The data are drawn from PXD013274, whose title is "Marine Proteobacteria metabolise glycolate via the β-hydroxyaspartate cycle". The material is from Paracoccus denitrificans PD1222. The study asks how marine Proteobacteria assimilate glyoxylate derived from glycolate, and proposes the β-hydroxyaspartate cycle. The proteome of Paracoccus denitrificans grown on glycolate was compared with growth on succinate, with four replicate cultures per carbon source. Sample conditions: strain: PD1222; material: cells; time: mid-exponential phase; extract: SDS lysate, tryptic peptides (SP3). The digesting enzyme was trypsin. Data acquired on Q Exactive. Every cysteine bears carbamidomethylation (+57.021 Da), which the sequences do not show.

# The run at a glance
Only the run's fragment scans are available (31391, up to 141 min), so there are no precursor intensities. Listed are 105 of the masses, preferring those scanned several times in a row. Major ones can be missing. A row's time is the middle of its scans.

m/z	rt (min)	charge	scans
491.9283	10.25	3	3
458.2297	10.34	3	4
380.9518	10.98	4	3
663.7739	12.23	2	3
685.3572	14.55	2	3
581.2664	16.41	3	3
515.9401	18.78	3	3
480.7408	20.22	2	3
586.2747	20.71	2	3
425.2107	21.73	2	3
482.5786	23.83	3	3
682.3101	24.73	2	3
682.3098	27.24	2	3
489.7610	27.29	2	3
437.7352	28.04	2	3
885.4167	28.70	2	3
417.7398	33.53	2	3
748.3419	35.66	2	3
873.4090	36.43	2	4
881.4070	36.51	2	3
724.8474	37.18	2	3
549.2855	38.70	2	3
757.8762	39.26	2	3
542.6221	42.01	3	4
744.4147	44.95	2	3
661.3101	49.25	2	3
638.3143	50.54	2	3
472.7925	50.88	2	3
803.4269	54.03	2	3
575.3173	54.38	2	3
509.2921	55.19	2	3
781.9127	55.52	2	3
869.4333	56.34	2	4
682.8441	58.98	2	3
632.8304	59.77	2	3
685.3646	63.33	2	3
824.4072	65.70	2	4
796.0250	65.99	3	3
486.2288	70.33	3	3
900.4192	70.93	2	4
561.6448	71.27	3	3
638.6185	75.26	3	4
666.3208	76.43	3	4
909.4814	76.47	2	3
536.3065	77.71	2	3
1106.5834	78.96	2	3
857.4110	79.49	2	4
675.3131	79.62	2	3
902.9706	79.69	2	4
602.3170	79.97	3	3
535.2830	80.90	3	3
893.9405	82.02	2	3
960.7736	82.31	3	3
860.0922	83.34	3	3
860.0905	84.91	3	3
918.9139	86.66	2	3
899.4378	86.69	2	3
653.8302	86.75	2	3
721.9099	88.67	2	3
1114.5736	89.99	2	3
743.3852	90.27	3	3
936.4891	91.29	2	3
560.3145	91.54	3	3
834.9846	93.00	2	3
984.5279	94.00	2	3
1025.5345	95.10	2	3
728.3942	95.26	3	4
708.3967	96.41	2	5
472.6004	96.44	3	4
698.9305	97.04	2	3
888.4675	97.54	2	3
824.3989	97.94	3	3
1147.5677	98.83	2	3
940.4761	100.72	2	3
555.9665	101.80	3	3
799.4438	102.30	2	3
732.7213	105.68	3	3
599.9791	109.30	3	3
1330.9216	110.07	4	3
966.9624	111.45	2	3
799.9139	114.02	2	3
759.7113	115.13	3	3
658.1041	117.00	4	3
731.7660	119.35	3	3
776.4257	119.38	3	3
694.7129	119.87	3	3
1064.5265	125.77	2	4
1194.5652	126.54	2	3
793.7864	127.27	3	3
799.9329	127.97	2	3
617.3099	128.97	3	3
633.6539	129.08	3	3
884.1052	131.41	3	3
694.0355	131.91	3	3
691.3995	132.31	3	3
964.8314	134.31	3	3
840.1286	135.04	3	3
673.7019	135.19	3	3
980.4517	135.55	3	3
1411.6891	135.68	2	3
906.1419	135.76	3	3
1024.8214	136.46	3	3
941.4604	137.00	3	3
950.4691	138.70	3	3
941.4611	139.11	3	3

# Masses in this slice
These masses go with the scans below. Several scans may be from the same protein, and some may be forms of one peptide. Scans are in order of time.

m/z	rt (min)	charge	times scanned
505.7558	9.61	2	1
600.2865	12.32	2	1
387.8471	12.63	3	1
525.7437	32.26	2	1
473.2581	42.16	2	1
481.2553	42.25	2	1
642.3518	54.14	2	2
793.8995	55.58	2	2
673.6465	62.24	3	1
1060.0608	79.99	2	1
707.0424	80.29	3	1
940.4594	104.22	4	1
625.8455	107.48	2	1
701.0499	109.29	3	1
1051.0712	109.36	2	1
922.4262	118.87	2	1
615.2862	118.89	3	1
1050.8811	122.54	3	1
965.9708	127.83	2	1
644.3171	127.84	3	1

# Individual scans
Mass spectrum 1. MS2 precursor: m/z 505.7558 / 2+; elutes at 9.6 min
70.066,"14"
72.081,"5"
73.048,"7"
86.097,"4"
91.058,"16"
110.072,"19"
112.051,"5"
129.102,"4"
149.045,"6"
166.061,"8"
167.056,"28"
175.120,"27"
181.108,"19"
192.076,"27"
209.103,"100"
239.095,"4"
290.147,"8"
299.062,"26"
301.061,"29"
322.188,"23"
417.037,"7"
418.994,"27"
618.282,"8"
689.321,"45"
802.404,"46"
Peak annotations:
- 175.120: y1
- 290.147: y2
- 618.282: y6
- 689.321: y7
- 802.404: y8
- 209.103: b2
- 322.188: b3
- 181.108: a2
- 86.097: immonium L/I
- 110.072: immonium H
Putative peptide: AHLAAGAEDR (confident)

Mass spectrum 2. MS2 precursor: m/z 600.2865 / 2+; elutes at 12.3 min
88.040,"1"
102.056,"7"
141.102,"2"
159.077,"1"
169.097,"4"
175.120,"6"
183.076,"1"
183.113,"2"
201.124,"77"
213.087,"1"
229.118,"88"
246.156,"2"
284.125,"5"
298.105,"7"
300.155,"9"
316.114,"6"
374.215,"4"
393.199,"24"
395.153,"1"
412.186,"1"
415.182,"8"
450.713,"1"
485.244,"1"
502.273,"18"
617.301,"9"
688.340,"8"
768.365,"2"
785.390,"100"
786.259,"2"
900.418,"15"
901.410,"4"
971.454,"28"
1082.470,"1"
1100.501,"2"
Peak annotations:
- 175.120: y1
- 246.156: y2
- 374.215: y3
- 502.273: y4
- 617.301: y5
- 688.340: y6
- 785.390: y7
- 393.199: y7^2
- 900.418: y8
- 450.713: y8^2
- 971.454: y9
- 1100.501: y10
- 229.118: b2
- 300.155: b3
- 415.182: b4
- 485.244: y4-NH3
- 768.365: y7-NH3
- 201.124: a2
- 141.102: int PA-CO
- 169.097: int PA
- 213.087: int DP
- 284.125: int ADP
- 298.105: int EAD-H2O
- 316.114: int EAD
- 412.186: int PADQ
- 88.040: immonium D
- 102.056: immonium E
Putative peptide: VEADPADQQAR (confident)

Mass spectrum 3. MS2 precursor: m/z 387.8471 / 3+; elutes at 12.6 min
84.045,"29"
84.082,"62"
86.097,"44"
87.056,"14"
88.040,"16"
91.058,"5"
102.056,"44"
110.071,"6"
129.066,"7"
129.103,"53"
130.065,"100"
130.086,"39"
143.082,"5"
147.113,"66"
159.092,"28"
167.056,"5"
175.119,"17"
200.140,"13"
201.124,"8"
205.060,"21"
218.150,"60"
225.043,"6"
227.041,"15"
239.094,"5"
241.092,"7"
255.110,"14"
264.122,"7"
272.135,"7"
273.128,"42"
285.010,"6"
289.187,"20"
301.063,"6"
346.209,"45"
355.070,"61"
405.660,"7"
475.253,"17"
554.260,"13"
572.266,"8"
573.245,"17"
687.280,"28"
Peak annotations:
- 147.113: y1
- 218.150: y2
- 289.187: y3
- 346.209: y4
- 475.253: y5
- 272.135: b2
- 573.245: b4
- 687.280: b5
- 129.103: y1-H2O
- 130.086: y1-NH3
- 200.140: y2-H2O
- 201.124: y2-NH3
- 572.266: y6-NH3
- 255.110: b2-NH3
- 88.040: a1
- 84.045: immonium E-H2O
- 84.082: immonium K-NH3
- 87.056: immonium N
- 102.056: immonium E
- 159.092: immonium W
Putative peptide: DRDWNEGAAK (confident)

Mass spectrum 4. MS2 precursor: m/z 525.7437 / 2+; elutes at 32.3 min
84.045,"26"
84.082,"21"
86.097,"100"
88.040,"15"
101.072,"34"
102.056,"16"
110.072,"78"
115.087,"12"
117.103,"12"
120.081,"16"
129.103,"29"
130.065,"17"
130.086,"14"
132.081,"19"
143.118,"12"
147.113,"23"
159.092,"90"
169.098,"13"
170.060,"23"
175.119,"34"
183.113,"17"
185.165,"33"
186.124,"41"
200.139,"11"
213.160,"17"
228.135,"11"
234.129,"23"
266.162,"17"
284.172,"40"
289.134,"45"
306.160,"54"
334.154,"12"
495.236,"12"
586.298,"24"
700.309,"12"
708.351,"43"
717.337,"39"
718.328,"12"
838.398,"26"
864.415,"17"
Peak annotations:
- 147.113: y1
- 284.172: y2
- 586.298: y5
- 717.337: y6
- 864.415: y7
- 334.154: b2
- 129.103: y1-H2O
- 130.086: y1-NH3
- 266.162: y2-H2O
- 700.309: y6-NH3
- 306.160: a2
- 84.082: immonium K-NH3
- 110.072: immonium H
- 120.081: immonium F
- 159.092: immonium W
Putative peptide: WFMSTNHK (confident)

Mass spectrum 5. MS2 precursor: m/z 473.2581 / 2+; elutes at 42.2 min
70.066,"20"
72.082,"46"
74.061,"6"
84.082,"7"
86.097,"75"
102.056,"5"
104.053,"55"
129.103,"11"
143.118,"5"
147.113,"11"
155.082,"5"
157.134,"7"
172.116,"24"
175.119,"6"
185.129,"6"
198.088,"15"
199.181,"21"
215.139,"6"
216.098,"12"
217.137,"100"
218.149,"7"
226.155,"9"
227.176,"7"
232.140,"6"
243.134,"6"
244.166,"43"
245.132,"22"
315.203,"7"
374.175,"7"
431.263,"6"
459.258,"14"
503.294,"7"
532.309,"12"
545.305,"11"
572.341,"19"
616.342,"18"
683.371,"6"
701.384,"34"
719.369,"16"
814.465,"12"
Peak annotations:
- 147.113: y1
- 244.166: y2
- 315.203: y3
- 459.258: y5
- 572.341: y6
- 701.384: y7
- 814.465: y8
- 245.132: b2
- 374.175: b3
- 129.103: y1-H2O
- 226.155: y2-H2O
- 683.371: y7-H2O
- 217.137: a2
- 198.088: int GSA-H2O
- 215.139: int LE-CO
- 216.098: int GSA
- 243.134: int LE
- 70.066: immonium P
- 84.082: immonium K-NH3
- 86.097: immonium L/I
- 102.056: immonium E
- 104.053: immonium M
Putative peptide: MLELGSAPK (confident)

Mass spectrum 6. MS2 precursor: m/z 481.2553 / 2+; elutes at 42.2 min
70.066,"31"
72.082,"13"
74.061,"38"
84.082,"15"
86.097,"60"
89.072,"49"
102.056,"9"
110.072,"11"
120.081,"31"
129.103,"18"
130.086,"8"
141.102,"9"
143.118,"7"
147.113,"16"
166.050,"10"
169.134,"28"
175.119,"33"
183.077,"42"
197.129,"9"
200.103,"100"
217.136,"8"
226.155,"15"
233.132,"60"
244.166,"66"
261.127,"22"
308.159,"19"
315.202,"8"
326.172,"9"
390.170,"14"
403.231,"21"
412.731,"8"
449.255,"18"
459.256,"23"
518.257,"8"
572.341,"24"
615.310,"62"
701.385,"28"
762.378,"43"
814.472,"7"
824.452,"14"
Against scan 5, this peptide measures about 15.99 Da heavier. Shared peaks include scan 5's y1, y2, y3, y5, y6, y7 and y8. Moved by the same mass: scan 5's b2 to 261.127, b3 to 390.170.
Peak annotations:
- 147.113: y1
- 244.166: y2
- 315.202: y3
- 459.256: y5
- 572.341: y6
- 701.385: y7
- 814.472: y8
- 261.127: b2
- 390.170: b3
- 129.103: y1-H2O
- 130.086: y1-NH3
- 226.155: y2-H2O
- 197.129: b2-CH4SO
- 326.172: b3-CH4SO
- 233.132: a2
- 449.255: precursor-CH4SO^2
- 70.066: immonium P
- 84.082: immonium K-NH3
- 86.097: immonium L/I
- 102.056: immonium E
Putative peptide: M[Oxidation]LELGSAPK (confident)
Further peaks fit a co-eluting peptide: AQFPDIDR, 2+, precursor 481.24. Ions: y1 175.119, b2 200.103, y3 403.231, y4 518.257, y5 615.310, y6 762.378

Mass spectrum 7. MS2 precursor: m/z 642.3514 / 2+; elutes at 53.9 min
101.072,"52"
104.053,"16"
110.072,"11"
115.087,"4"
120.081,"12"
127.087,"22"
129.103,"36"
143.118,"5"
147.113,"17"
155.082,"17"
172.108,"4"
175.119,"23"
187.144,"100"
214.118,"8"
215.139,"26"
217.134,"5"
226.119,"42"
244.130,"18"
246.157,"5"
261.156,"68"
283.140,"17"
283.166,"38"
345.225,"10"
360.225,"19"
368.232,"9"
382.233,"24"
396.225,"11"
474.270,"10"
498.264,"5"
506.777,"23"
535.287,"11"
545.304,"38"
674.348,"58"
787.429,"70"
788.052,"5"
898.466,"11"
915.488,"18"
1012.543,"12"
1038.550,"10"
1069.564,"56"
Peak annotations:
- 175.119: y1
- 246.157: y2
- 345.225: y3
- 474.270: y4
- 545.304: y5
- 674.348: y6
- 787.429: y7
- 915.488: y8
- 1012.543: y9
- 506.777: y9^2
- 1069.564: y10
- 535.287: y10^2
- 215.139: b2
- 1038.550: b10
- 898.466: y8-NH3
- 498.264: y9-NH3^2
- 187.144: a2
- 127.087: int GP-CO
- 155.082: int GP
- 226.119: int PQ
- 283.140: int GPQ
- 396.225: int LGPQ
- 101.072: immonium Q
Putative peptide: TLGPQLEAEVAR (confident)

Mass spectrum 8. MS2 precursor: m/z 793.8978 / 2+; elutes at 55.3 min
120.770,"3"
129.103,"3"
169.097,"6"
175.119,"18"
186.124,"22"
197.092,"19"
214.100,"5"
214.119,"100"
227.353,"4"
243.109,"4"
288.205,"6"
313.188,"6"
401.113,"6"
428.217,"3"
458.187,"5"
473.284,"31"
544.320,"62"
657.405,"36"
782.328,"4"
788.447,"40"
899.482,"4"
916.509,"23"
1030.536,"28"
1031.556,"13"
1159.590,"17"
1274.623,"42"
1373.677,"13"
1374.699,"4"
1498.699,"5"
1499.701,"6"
Peak annotations:
- 175.119: y1
- 288.205: y2
- 473.284: y4
- 544.320: y5
- 657.405: y6
- 788.447: y7
- 916.509: y8
- 1159.590: y10
- 1274.623: y11
- 1373.677: y12
- 214.119: b2
- 313.188: b3
- 428.217: b4
- 899.482: y8-NH3
- 197.092: b2-NH3
- 782.328: b7-NH3
- 186.124: a2
- 243.109: int NQ
- 458.187: int NVDE
Putative peptide: VNVDENQMIAGQLR (confident)

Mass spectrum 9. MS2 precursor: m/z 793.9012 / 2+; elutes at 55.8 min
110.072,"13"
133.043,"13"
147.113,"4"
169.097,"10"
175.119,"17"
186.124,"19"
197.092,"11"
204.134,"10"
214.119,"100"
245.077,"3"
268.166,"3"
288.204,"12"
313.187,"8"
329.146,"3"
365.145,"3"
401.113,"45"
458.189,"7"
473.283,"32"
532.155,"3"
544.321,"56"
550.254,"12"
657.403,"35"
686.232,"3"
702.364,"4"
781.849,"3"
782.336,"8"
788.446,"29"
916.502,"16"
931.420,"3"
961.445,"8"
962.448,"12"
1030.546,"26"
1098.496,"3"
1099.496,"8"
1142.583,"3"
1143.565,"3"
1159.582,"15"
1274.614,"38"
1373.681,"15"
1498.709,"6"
The same precursor as scan 8. The peaks in common include scan 8's y4, y5, y6, y7, y8, y10, y11 and y12.
Peak annotations:
- 175.119: y1
- 288.204: y2
- 473.283: y4
- 544.321: y5
- 657.403: y6
- 788.446: y7
- 916.502: y8
- 1030.546: y9
- 1159.582: y10
- 1274.614: y11
- 1373.681: y12
- 214.119: b2
- 313.187: b3
- 197.092: b2-NH3
- 782.336: b7-NH3
- 186.124: a2
- 245.077: int DE
- 329.146: int NVD
- 458.189: int NVDE
Putative peptide: VNVDENQMIAGQLR (confident)

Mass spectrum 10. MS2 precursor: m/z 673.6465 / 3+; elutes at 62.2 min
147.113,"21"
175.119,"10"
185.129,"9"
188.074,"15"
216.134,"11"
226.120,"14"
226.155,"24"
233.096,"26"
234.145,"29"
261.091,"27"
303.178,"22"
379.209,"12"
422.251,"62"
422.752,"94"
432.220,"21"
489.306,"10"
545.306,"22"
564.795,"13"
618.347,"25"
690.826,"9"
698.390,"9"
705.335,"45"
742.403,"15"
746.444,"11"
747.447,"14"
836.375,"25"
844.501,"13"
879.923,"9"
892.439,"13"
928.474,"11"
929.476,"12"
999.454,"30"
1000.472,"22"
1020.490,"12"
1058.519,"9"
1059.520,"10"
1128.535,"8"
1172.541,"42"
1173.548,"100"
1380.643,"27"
Peak annotations:
- 175.119: y1
- 303.178: y3
- 432.220: y4
- 545.306: y5
- 705.335: y6
- 836.375: y7
- 1380.643: y12
- 690.826: y12^2
- 879.923: y15^2
- 261.091: b2
- 892.439: b8
- 1020.490: b9
- 233.096: a2
- 379.209: int LQH
Putative peptide: MELQHPGVQYMCLEGAR (confident)

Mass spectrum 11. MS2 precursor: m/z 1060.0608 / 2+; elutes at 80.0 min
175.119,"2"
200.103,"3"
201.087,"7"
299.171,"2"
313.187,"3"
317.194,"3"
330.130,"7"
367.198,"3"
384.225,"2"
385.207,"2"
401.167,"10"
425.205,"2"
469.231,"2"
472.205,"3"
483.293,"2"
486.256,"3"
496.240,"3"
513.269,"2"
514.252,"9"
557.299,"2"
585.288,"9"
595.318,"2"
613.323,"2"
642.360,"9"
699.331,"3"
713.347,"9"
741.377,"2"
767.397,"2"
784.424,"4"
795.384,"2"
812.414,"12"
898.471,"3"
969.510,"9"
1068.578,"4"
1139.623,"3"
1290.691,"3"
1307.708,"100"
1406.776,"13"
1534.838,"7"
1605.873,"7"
Peak annotations:
- 175.119: y1
- 317.194: y3
- 642.360: y6
- 784.424: y8
- 898.471: y9
- 969.510: y10
- 1068.578: y11
- 1139.623: y12
- 1307.708: y14
- 1406.776: y15
- 1534.838: y16
- 1605.873: y17
- 201.087: b2
- 330.130: b3
- 401.167: b4
- 514.252: b5
- 585.288: b6
- 713.347: b7
- 812.414: b8
- 1290.691: y14-NH3
- 496.240: b5-H2O
- 795.384: b8-NH3
- 486.256: a5
- 200.103: int AQ
- 299.171: int AQV
- 313.187: int LAQ
- 384.225: int ALAQ
- 385.207: int EALA
Putative peptide: AEEALAQVPAAVANAAPVEAAR (confident)

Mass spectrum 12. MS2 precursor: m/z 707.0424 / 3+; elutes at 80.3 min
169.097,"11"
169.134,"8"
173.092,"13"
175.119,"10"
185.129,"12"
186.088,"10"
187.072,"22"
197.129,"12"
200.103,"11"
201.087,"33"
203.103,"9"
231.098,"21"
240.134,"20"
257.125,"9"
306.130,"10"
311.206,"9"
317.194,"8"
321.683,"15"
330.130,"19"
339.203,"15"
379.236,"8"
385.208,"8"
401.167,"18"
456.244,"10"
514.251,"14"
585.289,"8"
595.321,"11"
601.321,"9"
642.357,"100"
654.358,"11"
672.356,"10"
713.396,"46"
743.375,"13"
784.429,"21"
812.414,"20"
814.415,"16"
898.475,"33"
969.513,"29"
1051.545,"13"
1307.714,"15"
The same neutral mass as scan 11, at another charge and at about the same time. The peaks in common include that scan's b8, y1, y3, y6, y8, y9, y10 and y14.
Peak annotations:
- 175.119: y1
- 317.194: y3
- 642.357: y6
- 321.683: y6^2
- 713.396: y7
- 784.429: y8
- 898.475: y9
- 969.513: y10
- 1307.714: y14
- 654.358: y14^2
- 201.087: b2
- 330.130: b3
- 401.167: b4
- 514.251: b5
- 585.289: b6
- 812.414: b8
- 1051.545: b11
- 173.092: a2
- 169.097: int PA
- 169.134: int VP-CO
- 186.088: int AN
- 197.129: int VP
- 200.103: int AQ
- 240.134: int PAA
- 257.125: int ANA
- 339.203: int VPAA
Putative peptide: AEEALAQVPAAVANAAPVEAAR (confident)
Further peaks fit a co-eluting peptide: ALAEAMGVAPVVTEG, 2+, precursor 707.87. Ions: b2 185.129, y3 306.130, b4 385.208, b5 456.244, y6 601.321, y7 672.356, b8 743.375, b9 814.415

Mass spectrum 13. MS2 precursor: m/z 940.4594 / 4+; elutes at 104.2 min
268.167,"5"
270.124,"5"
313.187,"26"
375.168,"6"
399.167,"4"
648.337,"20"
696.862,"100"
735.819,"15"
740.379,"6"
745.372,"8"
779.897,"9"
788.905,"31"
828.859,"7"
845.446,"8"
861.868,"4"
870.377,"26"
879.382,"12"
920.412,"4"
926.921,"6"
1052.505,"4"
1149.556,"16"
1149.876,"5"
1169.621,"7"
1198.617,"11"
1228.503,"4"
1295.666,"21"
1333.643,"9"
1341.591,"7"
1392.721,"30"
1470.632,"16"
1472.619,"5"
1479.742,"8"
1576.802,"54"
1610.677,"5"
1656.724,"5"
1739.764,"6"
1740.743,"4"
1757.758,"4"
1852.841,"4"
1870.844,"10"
Peak annotations:
- 1198.617: y10
- 1295.666: y11
- 648.337: y11^2
- 1392.721: y12
- 696.862: y12^2
- 1479.742: y13
- 740.379: y13^2
- 1576.802: y14
- 788.905: y14^2
- 845.446: y15^2
- 1149.556: y29^3
- 313.187: b3
- 779.897: y14-H2O^2
- 375.168: int PNY
Putative peptide: VNVPNYWNEHADTLEWTLPSPPPEHTFETLPK (tentative)

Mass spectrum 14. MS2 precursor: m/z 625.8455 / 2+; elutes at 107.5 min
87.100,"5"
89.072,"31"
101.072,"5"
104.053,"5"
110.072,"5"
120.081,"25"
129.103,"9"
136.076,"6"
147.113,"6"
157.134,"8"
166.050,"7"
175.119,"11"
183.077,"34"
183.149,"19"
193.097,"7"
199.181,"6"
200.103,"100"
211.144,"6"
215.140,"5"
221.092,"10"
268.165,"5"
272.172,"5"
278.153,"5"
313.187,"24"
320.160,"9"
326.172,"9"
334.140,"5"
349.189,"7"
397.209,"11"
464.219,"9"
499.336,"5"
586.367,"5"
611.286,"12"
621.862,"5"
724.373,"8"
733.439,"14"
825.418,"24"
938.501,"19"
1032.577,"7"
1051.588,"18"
Peak annotations:
- 147.113: y1
- 278.153: y2
- 349.189: y3
- 464.219: y4
- 611.286: y5
- 724.373: y6
- 825.418: y7
- 938.501: y8
- 1051.588: y9
- 200.103: b2
- 313.187: b3
- 129.103: y1-H2O
- 183.077: b2-NH3
- 215.140: int LT
- 334.140: int FDA
- 101.072: immonium Q
- 104.053: immonium M
- 120.081: immonium F
Putative peptide: AQLLTIFDAMK (confident)

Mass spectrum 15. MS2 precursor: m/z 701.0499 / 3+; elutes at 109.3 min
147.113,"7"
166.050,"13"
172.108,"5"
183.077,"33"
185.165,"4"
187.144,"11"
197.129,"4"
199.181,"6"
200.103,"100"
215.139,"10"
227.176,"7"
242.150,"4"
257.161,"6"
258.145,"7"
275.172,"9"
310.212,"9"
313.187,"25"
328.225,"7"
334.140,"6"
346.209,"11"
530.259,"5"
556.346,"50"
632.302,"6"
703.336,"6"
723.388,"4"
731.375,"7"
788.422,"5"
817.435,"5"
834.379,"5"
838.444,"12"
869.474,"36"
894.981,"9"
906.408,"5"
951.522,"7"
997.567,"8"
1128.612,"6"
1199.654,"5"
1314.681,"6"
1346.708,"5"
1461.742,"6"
Compared with scan 14, the neutral mass is about 850.45 Da heavier. Recurring here: scan 14's b2, b3 and y1. Shifted by that mass: that scan's y2 to 1128.612 (y10 here), y3 to 1199.654 (y11 here), y4 to 1314.681 (y12 here), y5 to 1461.742 (y13 here).
Peak annotations:
- 147.113: y1
- 275.172: y2
- 346.209: y3
- 556.346: y5
- 869.474: y8
- 997.567: y9
- 1128.612: y10
- 1199.654: y11
- 1314.681: y12
- 1461.742: y13
- 731.375: y13^2
- 838.444: y15^2
- 894.981: y16^2
- 951.522: y17^2
- 200.103: b2
- 313.187: b3
- 257.161: y2-H2O
- 258.145: y2-NH3
- 183.077: b2-NH3
- 172.108: a2
- 187.144: int LT-CO
- 197.129: int LT-H2O
- 199.181: int LL-CO
- 215.139: int LT
- 227.176: int LL
- 242.150: int QL
- 310.212: int LLT-H2O
- 328.225: int LLT
- 334.140: int FDA
Putative peptide: AQLLTIFDAMKPTDPLAQK (confident)

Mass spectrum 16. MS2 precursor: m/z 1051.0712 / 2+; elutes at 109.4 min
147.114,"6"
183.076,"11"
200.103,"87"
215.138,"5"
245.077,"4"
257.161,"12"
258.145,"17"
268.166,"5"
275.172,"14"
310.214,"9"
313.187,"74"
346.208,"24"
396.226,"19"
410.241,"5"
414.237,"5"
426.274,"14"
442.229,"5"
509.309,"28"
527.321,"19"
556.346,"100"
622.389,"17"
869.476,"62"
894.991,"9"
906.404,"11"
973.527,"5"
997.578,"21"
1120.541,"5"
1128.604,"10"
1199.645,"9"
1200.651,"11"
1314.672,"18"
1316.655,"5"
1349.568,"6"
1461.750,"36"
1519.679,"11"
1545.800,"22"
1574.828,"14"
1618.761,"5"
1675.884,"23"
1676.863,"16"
The same neutral mass as scan 15, in a different charge state and at about the same time. Recurring here: that scan's y5, y8, y9, y10, y11, y12, y13 and y16^2.
Peak annotations:
- 147.114: y1
- 275.172: y2
- 346.208: y3
- 556.346: y5
- 869.476: y8
- 997.578: y9
- 1128.604: y10
- 1199.645: y11
- 1314.672: y12
- 1461.750: y13
- 1574.828: y14
- 1675.884: y15
- 894.991: y16^2
- 200.103: b2
- 313.187: b3
- 426.274: b4
- 527.321: b5
- 973.527: b9
- 1545.800: b14
- 257.161: y2-H2O
- 258.145: y2-NH3
- 183.076: b2-NH3
- 509.309: b5-H2O
- 622.389: b6-H2O
- 215.138: int LT
- 410.241: int PLAQ
- 442.229: int KPTD
- 1200.651: y11+i
Putative peptide: AQLLTIFDAMKPTDPLAQK (confident)

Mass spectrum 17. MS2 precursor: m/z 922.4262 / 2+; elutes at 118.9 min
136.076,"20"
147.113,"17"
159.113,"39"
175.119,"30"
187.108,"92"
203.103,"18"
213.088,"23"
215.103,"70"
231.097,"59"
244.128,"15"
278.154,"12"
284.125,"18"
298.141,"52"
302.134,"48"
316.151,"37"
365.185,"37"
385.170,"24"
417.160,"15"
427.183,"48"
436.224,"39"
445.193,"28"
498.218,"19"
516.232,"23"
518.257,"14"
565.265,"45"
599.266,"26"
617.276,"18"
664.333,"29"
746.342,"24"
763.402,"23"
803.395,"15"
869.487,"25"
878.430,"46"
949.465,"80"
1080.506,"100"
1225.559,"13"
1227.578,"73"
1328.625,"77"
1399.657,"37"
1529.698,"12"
Peak annotations:
- 147.113: y1
- 278.154: y2
- 365.185: y3
- 436.224: y4
- 565.265: y5
- 664.333: y6
- 763.402: y7
- 878.430: y8
- 949.465: y9
- 1080.506: y10
- 1227.578: y11
- 1328.625: y12
- 1399.657: y13
- 215.103: b2
- 316.151: b3
- 445.193: b4
- 516.232: b5
- 617.276: b6
- 298.141: b3-H2O
- 427.183: b4-H2O
- 498.218: b5-H2O
- 599.266: b6-H2O
- 746.342: b7-H2O
- 187.108: a2
- 203.103: int TE-CO
- 213.088: int TE-H2O
- 231.097: int TE
- 284.125: int TEA-H2O
- 302.134: int TEA
Putative peptide: DVTEATFMADVVEASMK (confident)

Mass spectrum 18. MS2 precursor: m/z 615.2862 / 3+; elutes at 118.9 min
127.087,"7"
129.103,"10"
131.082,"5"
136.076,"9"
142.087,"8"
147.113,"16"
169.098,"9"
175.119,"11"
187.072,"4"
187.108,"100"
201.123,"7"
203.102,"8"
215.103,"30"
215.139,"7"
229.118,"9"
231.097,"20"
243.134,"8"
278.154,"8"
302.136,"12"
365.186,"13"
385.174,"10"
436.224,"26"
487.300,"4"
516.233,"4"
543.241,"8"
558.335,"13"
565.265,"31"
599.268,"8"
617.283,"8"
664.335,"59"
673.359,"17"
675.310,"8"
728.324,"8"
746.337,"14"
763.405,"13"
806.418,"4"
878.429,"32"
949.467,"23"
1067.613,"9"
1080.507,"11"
The same neutral mass as scan 17, in a different charge state and at about the same time. Recurring here: that scan's y3, y4, y5, y6, y7, y8, y9 and y10.
Peak annotations:
- 147.113: y1
- 278.154: y2
- 365.186: y3
- 436.224: y4
- 565.265: y5
- 664.335: y6
- 763.405: y7
- 878.429: y8
- 949.467: y9
- 1080.507: y10
- 215.103: b2
- 516.233: b5
- 617.283: b6
- 129.103: y1-H2O
- 599.268: b6-H2O
- 746.337: b7-H2O
- 187.108: a2
- 187.072: int AD
- 201.123: int VT
- 203.102: int TE-CO
- 229.118: int VE
- 231.097: int TE
- 302.136: int TEA
Putative peptide: DVTEATFMADVVEASMK (confident)

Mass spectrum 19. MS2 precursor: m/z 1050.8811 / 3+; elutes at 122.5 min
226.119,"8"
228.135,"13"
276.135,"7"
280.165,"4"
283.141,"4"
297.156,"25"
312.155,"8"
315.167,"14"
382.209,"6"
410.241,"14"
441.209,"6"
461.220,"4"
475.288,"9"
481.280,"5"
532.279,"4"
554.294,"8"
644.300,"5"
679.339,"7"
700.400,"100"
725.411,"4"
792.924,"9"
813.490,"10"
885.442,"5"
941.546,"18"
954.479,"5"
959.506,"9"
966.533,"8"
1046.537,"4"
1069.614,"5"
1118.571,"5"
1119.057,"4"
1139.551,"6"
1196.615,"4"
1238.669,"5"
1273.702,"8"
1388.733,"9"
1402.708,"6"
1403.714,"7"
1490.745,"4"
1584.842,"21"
Peak annotations:
- 475.288: y4
- 700.400: y6
- 813.490: y7
- 941.546: y9
- 1069.614: y10
- 1273.702: y12
- 1388.733: y13
- 1584.842: y15
- 792.924: y15^2
- 228.135: b2
- 315.167: b3
- 725.411: b7
- 297.156: b3-H2O
- 410.241: b4-H2O
- 226.119: int QP
- 276.135: int FQ
- 283.141: int GQP
- 312.155: int PVD
- 382.209: int GQPV
- 441.209: int PQSQ
- 532.279: int PTVYA
- 554.294: int PQSQI
Putative peptide: VQSIPTVYAFFQGQPVDGFQGAIPQSQIK (fairly confident)

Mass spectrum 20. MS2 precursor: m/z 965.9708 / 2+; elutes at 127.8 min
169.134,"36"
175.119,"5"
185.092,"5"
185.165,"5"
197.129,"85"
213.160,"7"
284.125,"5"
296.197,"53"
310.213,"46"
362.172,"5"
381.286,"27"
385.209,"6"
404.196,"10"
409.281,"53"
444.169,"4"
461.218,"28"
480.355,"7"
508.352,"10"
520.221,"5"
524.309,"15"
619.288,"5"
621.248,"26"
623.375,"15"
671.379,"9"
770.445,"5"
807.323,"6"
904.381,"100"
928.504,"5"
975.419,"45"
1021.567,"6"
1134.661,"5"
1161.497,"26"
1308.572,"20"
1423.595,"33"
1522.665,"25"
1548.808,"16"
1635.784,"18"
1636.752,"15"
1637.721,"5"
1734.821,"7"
Peak annotations:
- 404.196: y3
- 461.218: y4
- 621.248: y5
- 807.323: y6
- 904.381: y7
- 975.419: y8
- 1161.497: y9
- 1308.572: y10
- 1423.595: y11
- 1522.665: y12
- 1734.821: y14
- 197.129: b2
- 296.197: b3
- 409.281: b4
- 508.352: b5
- 623.375: b6
- 770.445: b7
- 169.134: a2
- 381.286: a4
- 480.355: a5
- 185.165: int VI-CO
- 213.160: int VI
- 310.213: int PVI
- 362.172: int VDF
- 444.169: int PWC
- 520.221: int DFWA
- 524.309: int PVIVD
- 671.379: int PVIVDF
Putative peptide: VPVIVDFWAPWCGPCK (confident)

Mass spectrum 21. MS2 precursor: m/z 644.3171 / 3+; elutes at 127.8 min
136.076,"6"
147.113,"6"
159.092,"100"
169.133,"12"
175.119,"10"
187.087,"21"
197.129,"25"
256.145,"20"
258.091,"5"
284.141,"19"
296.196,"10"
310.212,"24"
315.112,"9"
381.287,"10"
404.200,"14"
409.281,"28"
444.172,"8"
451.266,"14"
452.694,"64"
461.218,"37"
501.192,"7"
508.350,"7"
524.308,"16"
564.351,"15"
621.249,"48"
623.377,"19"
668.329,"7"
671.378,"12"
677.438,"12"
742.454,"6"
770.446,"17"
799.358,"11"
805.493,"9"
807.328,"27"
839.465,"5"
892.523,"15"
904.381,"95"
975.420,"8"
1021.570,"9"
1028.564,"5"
The same neutral mass as scan 20, at another charge and at about the same time. Recurring here: that scan's b6, b7, y3, y4, y5, y6, y7 and y8.
Peak annotations:
- 147.113: y1
- 404.200: y3
- 461.218: y4
- 621.249: y5
- 807.328: y6
- 904.381: y7
- 452.694: y7^2
- 975.420: y8
- 197.129: b2
- 296.196: b3
- 409.281: b4
- 508.350: b5
- 623.377: b6
- 770.446: b7
- 169.133: a2
- 381.287: a4
- 742.454: a7
- 256.145: int PW-CO
- 258.091: int PC
- 284.141: int PW
- 310.212: int PVI
- 315.112: int CGP
- 444.172: int PWC
- 501.192: int PWCG
- 524.308: int PVIVD
- 671.378: int PVIVDF
- 159.092: immonium W
Putative peptide: VPVIVDFWAPWCGPCK (confident)
Further peaks fit a co-eluting peptide: SPISPADMLESGALIYLR, 3+, precursor 645.01. Ions: y1 175.119, y3 451.266, y4 564.351, b7 668.329, y5 677.438, y7 805.493, y8 892.523, y9 1021.570

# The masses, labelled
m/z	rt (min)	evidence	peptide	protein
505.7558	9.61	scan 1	AHLAAGAEDR	Thioredoxin domain (A1B4L7)
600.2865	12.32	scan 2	VEADPADQQAR	Thioredoxin domain (A1B4L7)
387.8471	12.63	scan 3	DRDWNEGAAK	Thioredoxin domain (A1B4L7)
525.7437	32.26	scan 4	WFMSTNHK	ctaDII (or a close relative)
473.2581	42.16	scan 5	MLELGSAPK	Thioredoxin domain (A1B4L7)
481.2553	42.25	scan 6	M[Oxidation]LELGSAPK	Thioredoxin domain (A1B4L7)
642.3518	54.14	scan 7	TLGPQLEAEVAR	Thioredoxin domain (A1B4L7)
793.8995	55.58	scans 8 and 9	VNVDENQMIAGQLR	Thioredoxin domain (A1B4L7)
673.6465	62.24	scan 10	MELQHPGVQYMCLEGAR	ctaDII
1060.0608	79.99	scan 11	AEEALAQVPAAVANAAPVEAAR	Thioredoxin domain (A1B4L7)
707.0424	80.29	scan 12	AEEALAQVPAAVANAAPVEAAR	Thioredoxin domain (A1B4L7)
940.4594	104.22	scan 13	VNVPNYWNEHADTLEWTLPSPPPEHTFETLPK (uncertain)	ctaDII (or a close relative), if the peptide is right
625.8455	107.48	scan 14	AQLLTIFDAMK	Thioredoxin domain (A1B4L7)
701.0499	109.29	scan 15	AQLLTIFDAMKPTDPLAQK	Thioredoxin domain (A1B4L7)
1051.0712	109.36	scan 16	AQLLTIFDAMKPTDPLAQK	Thioredoxin domain (A1B4L7)
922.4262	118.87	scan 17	DVTEATFMADVVEASMK	Thioredoxin domain (A1B4L7)
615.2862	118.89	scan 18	DVTEATFMADVVEASMK	Thioredoxin domain (A1B4L7)
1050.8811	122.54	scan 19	VQSIPTVYAFFQGQPVDGFQGAIPQSQIK	Thioredoxin domain (A1B4L7)
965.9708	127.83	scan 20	VPVIVDFWAPWCGPCK	Thioredoxin domain (A1B4L7)
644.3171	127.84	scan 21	VPVIVDFWAPWCGPCK	Thioredoxin domain (A1B4L7)

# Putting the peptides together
- Scans 1, 2, 3, 5, 6, 7, 8, 9, 11, 12, 14, 15, 16, 17, 18, 19, 20 and 21: 12 peptides of Thioredoxin domain (Pden_2371, A1B4L7). These scans cover residues 1-9, 19-63, 73-115, 174-205, 227-237 and 264-292 of its 303 residues.
- Scans 4 and 10: 2 peptides of Cytochrome c oxidase subunit 1-beta (ctaDII, P98002). These scans cover residues 22-29 and 55-71 of its 558 residues. 1 of the peptides could also come from a close relative. Scan 13 may belong here too.